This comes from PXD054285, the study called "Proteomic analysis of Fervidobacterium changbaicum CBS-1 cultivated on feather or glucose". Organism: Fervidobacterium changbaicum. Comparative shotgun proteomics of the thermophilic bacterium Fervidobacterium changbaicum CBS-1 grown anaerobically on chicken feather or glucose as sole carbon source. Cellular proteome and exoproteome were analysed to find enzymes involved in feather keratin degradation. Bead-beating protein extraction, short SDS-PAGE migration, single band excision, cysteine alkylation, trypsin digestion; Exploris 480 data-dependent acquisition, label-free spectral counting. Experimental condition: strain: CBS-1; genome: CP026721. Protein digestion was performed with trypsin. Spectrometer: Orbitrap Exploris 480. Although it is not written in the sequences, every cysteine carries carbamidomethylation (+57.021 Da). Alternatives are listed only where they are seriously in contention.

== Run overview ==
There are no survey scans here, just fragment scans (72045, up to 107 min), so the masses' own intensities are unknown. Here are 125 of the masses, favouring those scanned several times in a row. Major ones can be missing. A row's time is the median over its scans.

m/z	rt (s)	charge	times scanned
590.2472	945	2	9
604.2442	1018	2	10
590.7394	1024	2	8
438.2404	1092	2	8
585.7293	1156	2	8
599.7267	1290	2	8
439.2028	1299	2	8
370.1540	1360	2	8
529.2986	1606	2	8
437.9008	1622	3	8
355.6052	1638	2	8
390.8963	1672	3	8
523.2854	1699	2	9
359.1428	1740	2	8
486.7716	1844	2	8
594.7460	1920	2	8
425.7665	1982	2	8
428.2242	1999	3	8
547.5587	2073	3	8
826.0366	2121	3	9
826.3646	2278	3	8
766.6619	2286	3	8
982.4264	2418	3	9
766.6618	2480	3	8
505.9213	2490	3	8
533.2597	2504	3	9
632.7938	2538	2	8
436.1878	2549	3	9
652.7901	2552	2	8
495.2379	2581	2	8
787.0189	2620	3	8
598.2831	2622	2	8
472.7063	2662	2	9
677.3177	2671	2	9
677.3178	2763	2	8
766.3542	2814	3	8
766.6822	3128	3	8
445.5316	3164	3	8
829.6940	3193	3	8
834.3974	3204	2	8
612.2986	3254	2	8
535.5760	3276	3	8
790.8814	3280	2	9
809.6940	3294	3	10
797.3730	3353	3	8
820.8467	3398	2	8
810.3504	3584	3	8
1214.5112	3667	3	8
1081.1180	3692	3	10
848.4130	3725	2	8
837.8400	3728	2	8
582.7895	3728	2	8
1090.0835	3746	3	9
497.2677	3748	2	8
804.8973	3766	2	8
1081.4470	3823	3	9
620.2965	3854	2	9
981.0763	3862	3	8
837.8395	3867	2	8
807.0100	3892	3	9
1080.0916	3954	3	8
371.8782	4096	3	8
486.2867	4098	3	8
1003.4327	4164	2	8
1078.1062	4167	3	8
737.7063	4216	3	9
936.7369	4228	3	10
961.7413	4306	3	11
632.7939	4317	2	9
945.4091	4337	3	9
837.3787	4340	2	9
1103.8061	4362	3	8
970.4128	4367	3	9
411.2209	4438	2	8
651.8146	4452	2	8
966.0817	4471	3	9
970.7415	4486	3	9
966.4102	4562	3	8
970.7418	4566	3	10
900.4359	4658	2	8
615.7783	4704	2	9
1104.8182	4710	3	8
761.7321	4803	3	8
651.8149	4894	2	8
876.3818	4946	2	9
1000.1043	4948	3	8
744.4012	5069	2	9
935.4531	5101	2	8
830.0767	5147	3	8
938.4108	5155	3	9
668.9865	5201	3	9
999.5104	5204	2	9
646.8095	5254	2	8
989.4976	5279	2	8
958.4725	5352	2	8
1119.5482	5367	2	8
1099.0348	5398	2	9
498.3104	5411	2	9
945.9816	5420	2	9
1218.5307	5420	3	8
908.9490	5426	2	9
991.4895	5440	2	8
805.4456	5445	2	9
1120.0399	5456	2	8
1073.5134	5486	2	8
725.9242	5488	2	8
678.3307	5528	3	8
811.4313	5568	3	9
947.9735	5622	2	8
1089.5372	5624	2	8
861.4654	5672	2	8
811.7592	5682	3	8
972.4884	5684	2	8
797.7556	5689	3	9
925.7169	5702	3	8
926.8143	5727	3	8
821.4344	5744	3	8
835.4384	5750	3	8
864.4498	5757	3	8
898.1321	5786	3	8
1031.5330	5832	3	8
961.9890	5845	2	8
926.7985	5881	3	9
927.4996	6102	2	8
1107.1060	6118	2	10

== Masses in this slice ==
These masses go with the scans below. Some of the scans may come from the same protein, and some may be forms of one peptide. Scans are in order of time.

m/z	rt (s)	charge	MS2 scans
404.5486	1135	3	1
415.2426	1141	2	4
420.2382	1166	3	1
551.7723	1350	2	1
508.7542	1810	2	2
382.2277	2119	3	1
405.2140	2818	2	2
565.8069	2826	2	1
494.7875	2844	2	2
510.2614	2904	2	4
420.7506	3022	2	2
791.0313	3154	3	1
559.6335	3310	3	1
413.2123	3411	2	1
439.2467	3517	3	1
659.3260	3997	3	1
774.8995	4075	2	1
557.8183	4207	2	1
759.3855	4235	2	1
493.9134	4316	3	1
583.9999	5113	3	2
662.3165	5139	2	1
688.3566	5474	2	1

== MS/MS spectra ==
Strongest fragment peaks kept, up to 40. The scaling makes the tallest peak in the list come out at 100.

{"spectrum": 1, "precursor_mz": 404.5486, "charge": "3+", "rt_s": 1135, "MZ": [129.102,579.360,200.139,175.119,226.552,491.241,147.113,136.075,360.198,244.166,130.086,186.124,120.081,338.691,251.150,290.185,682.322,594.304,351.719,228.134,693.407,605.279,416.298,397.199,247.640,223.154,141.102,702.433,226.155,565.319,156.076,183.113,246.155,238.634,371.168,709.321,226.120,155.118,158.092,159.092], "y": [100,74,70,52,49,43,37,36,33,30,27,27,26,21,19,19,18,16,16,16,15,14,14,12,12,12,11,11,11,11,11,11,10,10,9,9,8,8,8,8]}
Match: HLKDLNMNAR
Probability: 0.98
Source protein: DNA repair protein RecN (CBS1_03090, A0ABX5QR33)
Identified fragments: y(1)-NH3+ (158.092), y(1)+ (175.119), a(2)+ (223.154), b(4)-H2O++ (238.634), y(2)+ (246.155), b(4)++ (247.640), b(2)+ (251.150), y(3)+ (360.198), y(4)+ (491.241), y(5)+ (605.279)

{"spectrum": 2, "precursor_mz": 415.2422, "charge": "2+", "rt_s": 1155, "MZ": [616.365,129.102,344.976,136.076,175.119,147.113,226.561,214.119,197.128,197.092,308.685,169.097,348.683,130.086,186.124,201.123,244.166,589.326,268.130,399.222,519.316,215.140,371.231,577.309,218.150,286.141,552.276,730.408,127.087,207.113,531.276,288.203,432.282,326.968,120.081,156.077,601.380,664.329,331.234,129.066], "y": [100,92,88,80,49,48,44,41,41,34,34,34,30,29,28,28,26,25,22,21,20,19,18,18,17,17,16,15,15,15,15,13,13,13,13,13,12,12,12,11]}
Match: VNPSTIAK
Probability: 0.99
Source protein: FAD:protein FMN transferase (CBS1_02980, A0ABX5QUM0)
Identified fragments: y(1)-H2O+ (129.102), y(1)-NH3+ (130.086), y(1)+ (147.113), a(2)+ (186.124), b(2)-NH3+ (197.092), y(2)-NH3+ (201.123), b(2)+ (214.119), y(2)+ (218.150), internal PST-H2O (268.130), internal PST (286.141), y(6)++ (308.685), y(3)+ (331.234), internal PSTI (399.222), y(4)+ (432.282), y(5)+ (519.316), y(6)+ (616.365), y(7)+ (730.408)

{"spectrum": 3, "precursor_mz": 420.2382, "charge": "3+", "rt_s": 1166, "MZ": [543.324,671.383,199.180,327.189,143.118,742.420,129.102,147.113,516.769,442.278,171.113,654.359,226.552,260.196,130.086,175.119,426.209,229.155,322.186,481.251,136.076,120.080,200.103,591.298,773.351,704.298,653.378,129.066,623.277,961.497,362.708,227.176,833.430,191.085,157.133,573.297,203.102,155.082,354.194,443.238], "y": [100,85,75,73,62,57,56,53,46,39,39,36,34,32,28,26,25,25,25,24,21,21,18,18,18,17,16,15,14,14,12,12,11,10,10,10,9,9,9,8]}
Match: IIAGANKDSELK
Probability: 0.99
Source protein: DNA repair protein RecN (CBS1_03090, A0ABX5QR33)
Identified fragments: y(1)-H2O+ (129.102), y(1)-NH3+ (130.086), y(1)+ (147.113), a(2)+ (199.180), internal AGA (200.103), b(2)+ (227.176), y(2)+ (260.196), y(9)++ (481.251), y(10)++ (516.769), y(5)+ (591.298), y(7)+ (833.430), y(9)+ (961.497)

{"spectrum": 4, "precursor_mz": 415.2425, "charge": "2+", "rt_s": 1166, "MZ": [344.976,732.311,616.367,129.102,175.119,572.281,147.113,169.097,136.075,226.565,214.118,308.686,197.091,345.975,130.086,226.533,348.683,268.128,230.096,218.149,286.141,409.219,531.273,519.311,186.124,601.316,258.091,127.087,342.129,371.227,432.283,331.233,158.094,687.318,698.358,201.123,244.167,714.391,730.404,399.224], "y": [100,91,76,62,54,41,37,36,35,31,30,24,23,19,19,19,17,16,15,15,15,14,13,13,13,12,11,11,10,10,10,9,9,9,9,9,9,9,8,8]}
Same precursor as scan 2 and at about the same time. The peaks in common include scan 2's y(1)+, y(2)+, y(3)+, y(4)+, y(5)+, y(6)+, y(6)++ and y(7)+.
Match: VNPSTIAK
Probability: 0.99
Source protein: FAD:protein FMN transferase (CBS1_02980, A0ABX5QUM0)
Identified fragments: y(1)-H2O+ (129.102), y(1)-NH3+ (130.086), y(1)+ (147.113), a(2)+ (186.124), b(2)-NH3+ (197.091), y(2)-NH3+ (201.123), b(2)+ (214.118), y(2)+ (218.149), internal PST-H2O (268.128), internal PST (286.141), y(6)++ (308.686), y(3)+ (331.233), internal PSTI (399.224), y(4)+ (432.283), y(5)+ (519.311), y(6)+ (616.367), y(7)+ (730.404)

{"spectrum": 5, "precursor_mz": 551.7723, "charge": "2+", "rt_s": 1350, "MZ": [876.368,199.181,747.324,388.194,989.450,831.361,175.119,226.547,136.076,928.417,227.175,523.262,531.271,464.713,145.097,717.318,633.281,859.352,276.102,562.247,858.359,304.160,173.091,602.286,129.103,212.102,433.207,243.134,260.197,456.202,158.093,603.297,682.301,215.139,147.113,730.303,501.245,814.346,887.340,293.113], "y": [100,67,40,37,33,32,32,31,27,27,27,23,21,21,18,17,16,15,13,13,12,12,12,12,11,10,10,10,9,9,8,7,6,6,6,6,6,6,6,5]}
Match: ILENAEEER
Probability: 0.99
Source protein: DNA repair protein RecN (CBS1_03090, A0ABX5QR33)
Identified fragments: y(1)-NH3+ (158.093), y(1)+ (175.119), a(2)+ (199.181), internal LE-CO (215.139), b(2)+ (227.175), internal LE (243.134), y(2)+ (304.160), y(3)+ (433.207), y(4)+ (562.247), y(5)+ (633.281), y(6)-NH3+ (730.303), y(6)+ (747.324), y(7)-H2O+ (858.359), y(7)-NH3+ (859.352), y(7)+ (876.368), b(8)+ (928.417), y(8)+ (989.450)

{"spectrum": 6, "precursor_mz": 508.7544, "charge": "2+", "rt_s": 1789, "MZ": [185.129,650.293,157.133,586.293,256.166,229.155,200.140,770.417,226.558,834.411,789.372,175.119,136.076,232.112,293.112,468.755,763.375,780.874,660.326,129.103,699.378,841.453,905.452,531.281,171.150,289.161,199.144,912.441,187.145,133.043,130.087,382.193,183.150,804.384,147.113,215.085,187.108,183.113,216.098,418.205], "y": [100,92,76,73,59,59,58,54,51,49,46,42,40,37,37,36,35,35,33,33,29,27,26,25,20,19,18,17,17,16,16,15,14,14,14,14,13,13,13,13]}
Match: NLEEIENR
Probability: 0.99
Source protein: DNA repair protein RecN (CBS1_03090, A0ABX5QR33)
Identified fragments: y(1)+ (175.119), a(2)+ (200.140), y(2)+ (289.161), y(3)+ (418.205), y(4)+ (531.281), y(5)+ (660.326), y(6)+ (789.372)

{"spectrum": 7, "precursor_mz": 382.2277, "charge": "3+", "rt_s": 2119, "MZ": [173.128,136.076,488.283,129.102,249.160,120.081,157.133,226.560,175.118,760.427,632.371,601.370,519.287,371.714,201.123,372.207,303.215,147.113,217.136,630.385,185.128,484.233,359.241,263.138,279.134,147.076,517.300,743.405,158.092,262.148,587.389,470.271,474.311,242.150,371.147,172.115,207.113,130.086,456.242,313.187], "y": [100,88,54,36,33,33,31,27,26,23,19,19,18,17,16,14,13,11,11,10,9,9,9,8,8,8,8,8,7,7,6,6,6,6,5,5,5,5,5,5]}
Match: SLAIQISEKR
Probability: 0.99
Source protein: DNA repair protein RecN (CBS1_03090, A0ABX5QR33)
Identified fragments: y(1)-NH3+ (158.092), a(2)+ (173.128), y(1)+ (175.118), b(2)+ (201.123), y(2)+ (303.215), internal AIQ (313.187), y(6)-H2O++ (371.714), y(6)-NH3++ (372.207), y(4)+ (519.287), y(5)+ (632.371), y(6)-NH3+ (743.405), y(6)+ (760.427)

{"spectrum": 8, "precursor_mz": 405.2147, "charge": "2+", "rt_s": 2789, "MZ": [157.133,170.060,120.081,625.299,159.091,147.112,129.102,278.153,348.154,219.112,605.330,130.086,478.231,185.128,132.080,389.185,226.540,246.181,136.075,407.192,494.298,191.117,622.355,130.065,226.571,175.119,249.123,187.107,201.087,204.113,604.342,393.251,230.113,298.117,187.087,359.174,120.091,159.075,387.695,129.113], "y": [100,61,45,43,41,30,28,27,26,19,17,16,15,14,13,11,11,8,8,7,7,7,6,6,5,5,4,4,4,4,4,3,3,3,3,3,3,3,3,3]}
Match: AIFAEMK
Probability: 0.98
Source protein: FAD:protein FMN transferase (CBS1_02980, A0ABX5QUM0)
Identified fragments: imm. F (120.081), y(1)-H2O+ (129.102), y(1)-NH3+ (130.086), y(1)+ (147.112), a(2)+ (157.133), b(2)+ (185.128), internal FA-CO (191.117), internal AE (201.087), internal FA (219.112), y(2)+ (278.153), internal FAE (348.154), y(3)-H2O+ (389.185), y(3)+ (407.192), y(4)+ (478.231), y(5)+ (625.299)

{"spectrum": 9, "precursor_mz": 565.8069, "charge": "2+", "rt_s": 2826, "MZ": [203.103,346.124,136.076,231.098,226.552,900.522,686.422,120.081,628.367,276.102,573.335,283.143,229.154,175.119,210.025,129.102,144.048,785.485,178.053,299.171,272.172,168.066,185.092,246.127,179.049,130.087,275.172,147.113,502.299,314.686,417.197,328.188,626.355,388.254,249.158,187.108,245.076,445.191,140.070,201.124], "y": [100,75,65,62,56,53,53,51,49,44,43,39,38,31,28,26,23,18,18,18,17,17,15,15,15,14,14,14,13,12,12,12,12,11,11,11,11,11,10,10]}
Match: TEDVIANLQK
Probability: 0.99
Source protein: DNA repair protein RecN (CBS1_03090, A0ABX5QR33)
Identified fragments: y(1)-H2O+ (129.102), y(1)-NH3+ (130.087), y(1)+ (147.113), a(2)+ (203.103), b(2)+ (231.098), internal ED (245.076), y(2)+ (275.172), internal IAN (299.171), internal DVI (328.188), b(3)+ (346.124), y(3)+ (388.254), a(4)+ (417.197), b(4)+ (445.191), y(4)+ (502.299), y(5)+ (573.335), y(6)+ (686.422), y(7)+ (785.485), y(8)+ (900.522)

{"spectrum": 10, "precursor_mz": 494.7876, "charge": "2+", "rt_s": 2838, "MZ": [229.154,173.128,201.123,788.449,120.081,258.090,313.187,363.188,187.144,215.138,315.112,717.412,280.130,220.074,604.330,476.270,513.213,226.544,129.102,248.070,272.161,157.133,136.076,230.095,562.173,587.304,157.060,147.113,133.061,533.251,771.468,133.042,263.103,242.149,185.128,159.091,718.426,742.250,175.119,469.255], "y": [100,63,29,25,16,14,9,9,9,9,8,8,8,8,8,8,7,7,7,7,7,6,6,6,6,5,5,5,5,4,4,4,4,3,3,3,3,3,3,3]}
Compared with scan 7, this peptide measures about 156.10 Da lighter. Shared peaks include that scan's b(2)+. Shifted by that mass: scan 7's y(2)+ to 147.113 (y(1)+ here), y(4)+ to 363.188 (y(3)+ here), y(5)+ to 476.270 (y(4)+ here), y(6)+ to 604.330 (y(5)+ here).
Match: SLAIQISEK
Probability: 0.99
Source protein: DNA repair protein RecN (CBS1_03090, A0ABX5QR33)
Identified fragments: y(1)-H2O+ (129.102), y(1)+ (147.113), a(2)+ (173.128), b(2)+ (201.123), b(3)+ (272.161), internal AIQ (313.187), y(3)+ (363.188), y(4)+ (476.270), y(5)-NH3+ (587.304), y(5)+ (604.330), y(6)+ (717.412), y(7)+ (788.449)

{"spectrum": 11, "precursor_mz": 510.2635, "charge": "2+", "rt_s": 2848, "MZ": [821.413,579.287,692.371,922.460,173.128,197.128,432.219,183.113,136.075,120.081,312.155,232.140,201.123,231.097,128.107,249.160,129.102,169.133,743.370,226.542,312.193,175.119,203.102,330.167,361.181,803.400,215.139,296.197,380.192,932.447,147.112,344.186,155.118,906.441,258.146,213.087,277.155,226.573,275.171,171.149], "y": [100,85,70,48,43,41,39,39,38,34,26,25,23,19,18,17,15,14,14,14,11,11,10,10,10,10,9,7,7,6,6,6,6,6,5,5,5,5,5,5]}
Match: LYASFYQK
Probability: 0.90
Source protein: ABC transporter ATP-binding protein (CBS1_02240, A0ABX5QRE3)
Identified fragments: imm. F (120.081), y(1)-H2O+ (129.102), imm. Y (136.075), y(1)+ (147.112), a(2)+ (249.160), y(2)-NH3+ (258.146), y(2)+ (275.171), b(2)+ (277.155), y(6)+ (743.370), y(7)+ (906.441)

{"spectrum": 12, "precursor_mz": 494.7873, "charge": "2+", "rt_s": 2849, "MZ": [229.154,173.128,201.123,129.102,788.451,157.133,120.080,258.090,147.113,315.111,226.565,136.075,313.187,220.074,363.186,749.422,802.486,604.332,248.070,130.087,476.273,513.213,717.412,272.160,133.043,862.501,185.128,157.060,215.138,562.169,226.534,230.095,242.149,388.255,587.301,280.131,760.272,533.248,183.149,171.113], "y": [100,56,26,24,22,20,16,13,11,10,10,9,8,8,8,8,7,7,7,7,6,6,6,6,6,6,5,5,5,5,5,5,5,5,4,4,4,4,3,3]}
The same precursor as scan 10 and at about the same time. The peaks in common include scan 10's b(2)+, b(3)+, y(1)+, y(3)+, y(4)+, y(5)+, y(6)+ and y(7)+.
Match: SLAIQISEK
Probability: 0.99
Source protein: DNA repair protein RecN (CBS1_03090, A0ABX5QR33)
Identified fragments: y(1)-H2O+ (129.102), y(1)-NH3+ (130.087), y(1)+ (147.113), a(2)+ (173.128), b(2)+ (201.123), b(3)+ (272.160), internal AIQ (313.187), y(3)+ (363.186), y(4)+ (476.273), y(5)-NH3+ (587.301), y(5)+ (604.332), y(6)+ (717.412), y(7)+ (788.451)

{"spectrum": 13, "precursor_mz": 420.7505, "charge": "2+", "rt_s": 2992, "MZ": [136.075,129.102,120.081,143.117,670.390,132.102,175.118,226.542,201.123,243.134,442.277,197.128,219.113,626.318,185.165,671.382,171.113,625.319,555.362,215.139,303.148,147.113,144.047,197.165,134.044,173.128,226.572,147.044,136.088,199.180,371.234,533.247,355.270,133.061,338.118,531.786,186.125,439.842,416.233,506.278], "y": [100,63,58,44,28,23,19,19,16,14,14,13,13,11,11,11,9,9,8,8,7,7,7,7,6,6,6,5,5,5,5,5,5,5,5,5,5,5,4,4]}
Match: GLDIARPV
Probability: 0.90
Source protein: Methionine synthase (CBS1_09965, A0AAE5XC30)
Identified fragments: a(2)+ (143.117), b(2)+ (171.113), y(2)-H2O+ (197.128), y(2)+ (215.139), y(4)+ (442.277), y(5)+ (555.362), y(6)+ (670.390)

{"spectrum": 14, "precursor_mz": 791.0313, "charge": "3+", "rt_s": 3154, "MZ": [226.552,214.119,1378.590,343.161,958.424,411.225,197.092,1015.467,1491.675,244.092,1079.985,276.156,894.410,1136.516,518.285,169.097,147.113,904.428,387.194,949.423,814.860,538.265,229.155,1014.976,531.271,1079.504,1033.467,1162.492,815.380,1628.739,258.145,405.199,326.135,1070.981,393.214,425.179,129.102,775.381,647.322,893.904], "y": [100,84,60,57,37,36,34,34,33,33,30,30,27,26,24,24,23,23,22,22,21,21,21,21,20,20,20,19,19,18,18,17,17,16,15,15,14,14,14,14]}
Match: VNEIESAHLSEEEEQELEEK
Probability: 0.99
Source protein: DNA repair protein RecN (CBS1_03090, A0ABX5QR33)
Identified fragments: y(1)-H2O+ (129.102), y(1)+ (147.113), b(2)-NH3+ (197.092), b(2)+ (214.119), internal NE (244.092), y(2)-H2O+ (258.145), y(2)+ (276.156), b(3)-NH3+ (326.135), b(3)+ (343.161), y(3)-H2O+ (387.194), y(3)+ (405.199), internal ESAH (425.179), y(4)+ (518.285), y(5)+ (647.322), y(6)+ (775.381), y(13)++ (814.860), y(15)++ (893.904), y(15)++ isotope (894.410), y(7)+ (904.428), y(16)-H2O++ (949.423), y(16)++ (958.424), y(17)++ (1014.976), y(8)-H2O+ (1015.467), y(8)+ (1033.467), y(18)-NH3++ (1070.981), y(18)++ (1079.504), y(19)++ (1136.516), y(11)+ (1378.590), y(12)+ (1491.675), y(13)+ (1628.739)

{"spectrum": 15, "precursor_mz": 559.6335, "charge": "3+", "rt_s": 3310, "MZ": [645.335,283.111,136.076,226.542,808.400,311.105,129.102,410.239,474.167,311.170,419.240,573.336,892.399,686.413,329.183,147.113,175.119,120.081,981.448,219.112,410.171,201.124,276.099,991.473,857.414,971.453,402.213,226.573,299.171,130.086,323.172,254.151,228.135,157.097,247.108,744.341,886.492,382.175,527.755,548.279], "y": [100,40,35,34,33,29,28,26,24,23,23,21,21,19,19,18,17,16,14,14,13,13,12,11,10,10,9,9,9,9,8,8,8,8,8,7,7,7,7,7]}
Compared with scan 9, this peptide measures about 546.28 Da heavier. The peaks in common include that scan's y(1)+, y(5)+ and y(6)+. Shifted by that mass: scan 9's b(3)+ to 892.399 (b(8)+ here), b(4)+ to 991.473 (b(9)+ here).
Match: KYGPTTEDVIANLQK
Probability: 0.90
Source protein: DNA repair protein RecN (CBS1_03090, A0ABX5QR33)
Identified fragments: y(1)-H2O+ (129.102), y(1)-NH3+ (130.086), imm. Y (136.076), y(1)+ (147.113), internal IAN (299.171), y(5)+ (573.336), b(12)++ (645.335), y(6)+ (686.413), b(8)+ (892.399), b(9)+ (991.473)
Apparently also in the isolation window: M[Oxidation]YYPEPFR, charge 2, m/z 559.75; its peaks: y(1)+ (175.119), b(2)+ (311.105), y(3)+ (419.240), b(3)+ (474.167), y(4)+ (548.279), y(6)+ (808.400)

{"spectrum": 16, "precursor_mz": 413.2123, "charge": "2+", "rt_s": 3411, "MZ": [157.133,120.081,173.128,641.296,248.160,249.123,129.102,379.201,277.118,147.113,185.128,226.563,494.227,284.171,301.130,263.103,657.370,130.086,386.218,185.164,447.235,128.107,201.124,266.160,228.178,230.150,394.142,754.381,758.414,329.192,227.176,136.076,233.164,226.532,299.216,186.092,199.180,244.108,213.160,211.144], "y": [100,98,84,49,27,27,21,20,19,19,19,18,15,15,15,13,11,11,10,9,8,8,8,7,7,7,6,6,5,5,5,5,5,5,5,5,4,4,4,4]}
Relative to scan 8, the neutral mass is about 16.00 Da heavier. Recurring here: scan 8's b(2)+ and y(1)+. Shifted by that mass: that scan's y(4)+ to 494.227, y(5)+ to 641.296.
Match: AIFAEM[Oxidation]K
Probability: 0.98
Source protein: FAD:protein FMN transferase (CBS1_02980, A0ABX5QUM0)
Identified fragments: imm. F (120.081), y(1)-H2O+ (129.102), y(1)-NH3+ (130.086), y(1)+ (147.113), a(2)+ (157.133), b(2)+ (185.128), y(2)-CH4SO+ (230.150), y(2)-NH3+ (277.118), y(4)+ (494.227), y(5)+ (641.296), y(6)+ (754.381)

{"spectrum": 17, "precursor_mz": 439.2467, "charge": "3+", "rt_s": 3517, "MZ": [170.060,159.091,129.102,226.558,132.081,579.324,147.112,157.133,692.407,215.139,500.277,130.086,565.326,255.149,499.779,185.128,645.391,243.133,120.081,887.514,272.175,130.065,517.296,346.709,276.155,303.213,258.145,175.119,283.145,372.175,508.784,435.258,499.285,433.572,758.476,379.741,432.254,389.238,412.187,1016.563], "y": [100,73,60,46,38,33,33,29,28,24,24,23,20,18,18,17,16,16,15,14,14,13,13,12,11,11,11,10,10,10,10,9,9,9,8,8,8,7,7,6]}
Match: WLEEIKQIEK
Probability: 0.99
Source protein: DNA repair protein RecN (CBS1_03090, A0ABX5QR33)
Identified fragments: y(1)-H2O+ (129.102), y(1)-NH3+ (130.086), y(1)+ (147.112), imm. W (159.091), internal LE-CO (215.139), internal LE (243.133), y(2)-H2O+ (258.145), a(2)+ (272.175), y(2)+ (276.155), internal LEE (372.175), y(6)++ (379.741), y(3)+ (389.238), precursor-NH3+++ (433.572), y(7)-H2O++ (435.258), y(4)-H2O+ (499.285), y(8)-H2O++ (499.779), y(8)++ (508.784), y(4)+ (517.296), y(9)++ (565.326), y(5)+ (645.391), y(6)+ (758.476), y(7)+ (887.514), y(8)+ (1016.563)

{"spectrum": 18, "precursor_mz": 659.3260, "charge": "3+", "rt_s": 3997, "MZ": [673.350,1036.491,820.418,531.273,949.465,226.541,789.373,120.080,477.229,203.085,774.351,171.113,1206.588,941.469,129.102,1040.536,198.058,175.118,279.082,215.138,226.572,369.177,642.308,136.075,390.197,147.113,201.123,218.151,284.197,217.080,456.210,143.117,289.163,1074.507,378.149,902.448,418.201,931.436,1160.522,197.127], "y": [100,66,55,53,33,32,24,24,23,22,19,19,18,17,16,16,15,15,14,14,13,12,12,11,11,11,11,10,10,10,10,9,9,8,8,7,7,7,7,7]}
Against scan 6, this peptide measures about 959.46 Da heavier. The peaks in common include that scan's y(1)+, y(2)+, y(3)+ and y(6)+.
Match: ELSKIEEMNLEEIENR
Probability: 0.90
Source protein: DNA repair protein RecN (CBS1_03090, A0ABX5QR33)
Identified fragments: y(1)+ (175.118), a(2)+ (215.138), y(2)+ (289.163), y(3)+ (418.201), y(5)-H2O+ (642.308), y(6)+ (789.373), y(7)+ (902.448), b(9)+ (1074.507)

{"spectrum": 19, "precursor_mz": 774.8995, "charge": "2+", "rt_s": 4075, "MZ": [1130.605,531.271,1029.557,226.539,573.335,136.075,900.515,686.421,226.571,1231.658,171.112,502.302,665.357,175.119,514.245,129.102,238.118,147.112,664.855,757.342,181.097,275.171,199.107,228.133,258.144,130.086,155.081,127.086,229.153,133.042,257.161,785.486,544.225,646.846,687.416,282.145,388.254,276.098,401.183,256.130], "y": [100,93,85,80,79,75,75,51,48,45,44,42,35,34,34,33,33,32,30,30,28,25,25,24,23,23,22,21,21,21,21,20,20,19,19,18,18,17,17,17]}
Against scan 15, the neutral mass is about 128.09 Da lighter. The peaks in common include scan 15's y(1)+, y(5)+ and y(6)+.
Match: YGPTTEDVIANLQK
Probability: 0.99
Source protein: DNA repair protein RecN (CBS1_03090, A0ABX5QR33)
Identified fragments: internal GP-CO (127.086), y(1)-H2O+ (129.102), y(1)-NH3+ (130.086), imm. Y (136.075), y(1)+ (147.112), internal GP (155.081), internal PT-CO (171.112), internal PT-H2O (181.097), internal PT (199.107), internal NL (228.133), internal GPT-H2O (238.118), internal GPT (256.130), y(2)-H2O+ (257.161), y(2)-NH3+ (258.144), y(2)+ (275.171), y(3)+ (388.254), b(4)-H2O+ (401.183), y(4)+ (502.302), internal PTTED (544.225), y(5)+ (573.335), y(12)++ (664.855), y(12)++ isotope (665.357), y(6)+ (686.421), y(7)+ (785.486), y(8)+ (900.515), y(9)+ (1029.557), y(10)+ (1130.605), y(11)+ (1231.658)

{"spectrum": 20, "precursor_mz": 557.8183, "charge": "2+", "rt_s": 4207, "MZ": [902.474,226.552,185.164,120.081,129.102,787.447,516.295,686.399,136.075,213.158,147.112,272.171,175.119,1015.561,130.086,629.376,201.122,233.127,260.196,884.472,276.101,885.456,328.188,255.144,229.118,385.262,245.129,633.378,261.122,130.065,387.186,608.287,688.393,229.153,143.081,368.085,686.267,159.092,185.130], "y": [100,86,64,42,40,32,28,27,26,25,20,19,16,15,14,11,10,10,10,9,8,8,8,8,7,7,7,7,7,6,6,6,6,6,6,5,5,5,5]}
Match: VLDTGLMIPR
Probability: 0.99
Source protein: Methionine synthase (CBS1_09965, A0AAE5XC30)
Identified fragments: y(1)+ (175.119), a(2)+ (185.164), internal LD-CO (201.122), b(2)+ (213.158), internal LD (229.118), internal LM (245.129), y(2)-NH3+ (255.144), y(2)+ (272.171), b(3)+ (328.188), internal LDTG (387.186), y(4)+ (516.295), y(5)+ (629.376), y(6)+ (686.399), y(7)+ (787.447), y(8)-H2O+ (884.472), y(8)+ (902.474), y(9)+ (1015.561)

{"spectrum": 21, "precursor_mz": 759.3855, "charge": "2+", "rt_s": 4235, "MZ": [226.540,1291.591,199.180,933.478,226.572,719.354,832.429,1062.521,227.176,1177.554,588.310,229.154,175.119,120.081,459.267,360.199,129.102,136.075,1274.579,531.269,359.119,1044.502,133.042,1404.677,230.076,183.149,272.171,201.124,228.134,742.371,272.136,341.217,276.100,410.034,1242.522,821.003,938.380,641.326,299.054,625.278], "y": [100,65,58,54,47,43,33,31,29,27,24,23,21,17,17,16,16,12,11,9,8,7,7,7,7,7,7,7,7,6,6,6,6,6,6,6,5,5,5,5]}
Match: ILNDETLMEVANR
Probability: 0.99
Source protein: Methionine synthase (CBS1_09965, A0AAE5XC30)
Identified fragments: y(1)+ (175.119), a(2)+ (199.180), b(2)+ (227.176), internal LN (228.134), internal ND (230.076), y(2)-NH3+ (272.136), b(3)+ (341.217), internal NDE (359.119), y(3)+ (360.199), y(4)+ (459.267), y(5)+ (588.310), y(6)+ (719.354), y(7)+ (832.429), y(8)+ (933.478), y(9)-H2O+ (1044.502), y(9)+ (1062.521), y(10)+ (1177.554), y(11)-NH3+ (1274.579), y(11)+ (1291.591), y(12)+ (1404.677)

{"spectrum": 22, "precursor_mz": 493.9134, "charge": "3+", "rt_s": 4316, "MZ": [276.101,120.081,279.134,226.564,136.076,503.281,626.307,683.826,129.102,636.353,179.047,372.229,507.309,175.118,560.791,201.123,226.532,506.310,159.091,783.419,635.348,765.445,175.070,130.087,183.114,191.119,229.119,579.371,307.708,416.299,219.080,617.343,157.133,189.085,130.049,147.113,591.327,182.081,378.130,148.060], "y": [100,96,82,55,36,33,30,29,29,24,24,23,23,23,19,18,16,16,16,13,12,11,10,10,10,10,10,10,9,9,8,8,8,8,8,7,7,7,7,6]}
Match: LDMDFDEIGIRR
Probability: 0.99
Source protein: DNA repair protein RecN (CBS1_03090, A0ABX5QR33)
Identified fragments: imm. F (120.081), y(1)+ (175.118), a(2)+ (201.123), b(2)+ (229.119), y(5)++ (307.708), y(6)++ (372.229), internal DFD (378.130), y(8)++ (503.281), y(9)++ (560.791), y(10)++ (626.307), y(11)++ (683.826)

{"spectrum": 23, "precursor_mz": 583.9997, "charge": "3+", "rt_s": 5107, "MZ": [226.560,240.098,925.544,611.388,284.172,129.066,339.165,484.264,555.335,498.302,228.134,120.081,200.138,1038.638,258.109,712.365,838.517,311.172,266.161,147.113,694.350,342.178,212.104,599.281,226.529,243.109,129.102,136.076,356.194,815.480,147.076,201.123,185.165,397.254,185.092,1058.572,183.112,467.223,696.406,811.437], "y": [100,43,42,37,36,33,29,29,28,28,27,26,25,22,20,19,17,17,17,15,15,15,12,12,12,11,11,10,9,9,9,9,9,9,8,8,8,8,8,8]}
Match: EQVQNILSNIITIHK
Probability: 0.99
Source protein: DNA repair protein RecN (CBS1_03090, A0ABX5QR33)
Identified fragments: y(1)-H2O+ (129.102), y(1)+ (147.113), internal LS-H2O (183.112), internal QV-CO (200.138), internal LS (201.123), internal QV (228.134), b(2)-H2O+ (240.098), internal QN (243.109), b(2)+ (258.109), y(2)-H2O+ (266.161), y(2)+ (284.172), b(3)-H2O+ (339.165), internal VQN (342.178), internal QVQ (356.194), y(3)+ (397.254), b(4)-H2O+ (467.223), y(4)+ (498.302), b(5)+ (599.281), y(5)+ (611.388), b(6)-H2O+ (694.350), b(6)+ (712.365), y(7)+ (838.517), y(8)+ (925.544), y(9)+ (1038.638)

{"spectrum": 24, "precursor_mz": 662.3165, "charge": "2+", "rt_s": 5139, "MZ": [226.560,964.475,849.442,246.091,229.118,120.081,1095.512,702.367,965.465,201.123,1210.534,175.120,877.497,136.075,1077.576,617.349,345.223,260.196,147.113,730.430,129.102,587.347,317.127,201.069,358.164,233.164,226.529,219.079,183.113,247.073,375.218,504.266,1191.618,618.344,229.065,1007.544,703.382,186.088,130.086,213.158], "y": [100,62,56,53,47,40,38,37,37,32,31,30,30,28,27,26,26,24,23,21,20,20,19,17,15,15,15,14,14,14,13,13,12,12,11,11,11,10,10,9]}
Match: LDMDFDEIGIR
Probability: 0.99
Source protein: DNA repair protein RecN (CBS1_03090, A0ABX5QR33)
Identified fragments: imm. F (120.081), y(1)+ (175.120), a(2)+ (201.123), internal DM-CO (219.079), b(2)+ (229.118), internal DM (247.073), y(3)+ (345.223), y(5)+ (587.347), y(6)+ (702.367), y(7)+ (849.442), y(8)+ (964.475), y(9)+ (1095.512), y(10)+ (1210.534)

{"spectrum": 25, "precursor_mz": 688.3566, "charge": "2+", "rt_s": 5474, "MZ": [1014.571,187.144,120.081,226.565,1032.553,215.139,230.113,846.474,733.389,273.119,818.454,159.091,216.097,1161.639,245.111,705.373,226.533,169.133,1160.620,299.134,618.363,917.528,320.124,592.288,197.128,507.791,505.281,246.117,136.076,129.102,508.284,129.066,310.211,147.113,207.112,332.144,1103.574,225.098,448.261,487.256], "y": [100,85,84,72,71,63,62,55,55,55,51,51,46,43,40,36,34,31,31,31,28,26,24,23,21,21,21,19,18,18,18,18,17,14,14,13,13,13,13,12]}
Match: TNGAWIDLGGMLK
Probability: 0.99
Source protein: FAD:protein FMN transferase (CBS1_02980, A0ABX5QUM0)
Identified fragments: y(1)-H2O+ (129.102), y(1)+ (147.113), imm. W (159.091), b(2)+ (216.097), b(3)+ (273.119), y(4)+ (448.261), y(5)+ (505.281), y(6)+ (618.363), y(7)+ (733.389), y(8)+ (846.474), y(9)+ (1032.553), y(11)+ (1160.620)

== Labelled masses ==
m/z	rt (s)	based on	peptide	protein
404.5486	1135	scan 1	HLKDLNMNAR	DNA repair protein RecN (A0ABX5QR33)
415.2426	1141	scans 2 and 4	VNPSTIAK	FAD:protein FMN transferase (A0ABX5QUM0)
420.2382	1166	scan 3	IIAGANKDSELK	DNA repair protein RecN (A0ABX5QR33)
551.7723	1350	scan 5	ILENAEEER	DNA repair protein RecN (A0ABX5QR33)
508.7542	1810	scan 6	NLEEIENR	DNA repair protein RecN (A0ABX5QR33)
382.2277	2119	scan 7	SLAIQISEKR	DNA repair protein RecN (A0ABX5QR33)
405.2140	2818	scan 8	AIFAEMK	FAD:protein FMN transferase (A0ABX5QUM0)
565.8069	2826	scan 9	TEDVIANLQK	DNA repair protein RecN (A0ABX5QR33)
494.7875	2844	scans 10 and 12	SLAIQISEK	DNA repair protein RecN (A0ABX5QR33)
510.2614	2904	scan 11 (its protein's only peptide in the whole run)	LYASFYQK	ABC transporter ATP-binding protein (A0ABX5QRE3) (rests on one peptide)
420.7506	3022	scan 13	GLDIARPV	Methionine synthase (A0AAE5XC30)
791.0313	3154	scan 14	VNEIESAHLSEEEEQELEEK	DNA repair protein RecN (A0ABX5QR33)
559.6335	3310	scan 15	KYGPTTEDVIANLQK	DNA repair protein RecN (A0ABX5QR33)
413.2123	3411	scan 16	AIFAEM[Oxidation]K	FAD:protein FMN transferase (A0ABX5QUM0)
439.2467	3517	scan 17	WLEEIKQIEK	DNA repair protein RecN (A0ABX5QR33)
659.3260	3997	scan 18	ELSKIEEMNLEEIENR	DNA repair protein RecN (A0ABX5QR33)
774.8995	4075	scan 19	YGPTTEDVIANLQK	DNA repair protein RecN (A0ABX5QR33)
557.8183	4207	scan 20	VLDTGLMIPR	Methionine synthase (A0AAE5XC30)
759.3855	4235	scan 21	ILNDETLMEVANR	Methionine synthase (A0AAE5XC30)
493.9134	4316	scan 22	LDMDFDEIGIRR	DNA repair protein RecN (A0ABX5QR33)
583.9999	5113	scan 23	EQVQNILSNIITIHK	DNA repair protein RecN (A0ABX5QR33)
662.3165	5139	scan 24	LDMDFDEIGIR	DNA repair protein RecN (A0ABX5QR33)
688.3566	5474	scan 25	TNGAWIDLGGMLK	FAD:protein FMN transferase (A0ABX5QUM0)

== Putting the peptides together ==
- Scans 1, 3, 5, 6, 7, 9, 10, 12, 14, 15, 17, 18, 19, 22, 23 and 24: 15 peptides of DNA repair protein RecN (CBS1_03090, A0ABX5QR33). These scans cover residues 64-75, 101-115, 158-169, 178-197, 257-272, 282-306, 310-318, 327-336 and 350-359 of its 514 residues.
- Scans 2, 4, 8, 16 and 25: 3 peptides of FAD:protein FMN transferase (CBS1_02980, A0ABX5QUM0). These scans cover residues 53-67 and 172-184 of its 346 residues.
- Scans 13, 20 and 21: 3 peptides of Methionine synthase (CBS1_09965, A0AAE5XC30). These scans cover residues 32-44, 49-56 and 169-178 of its 189 residues.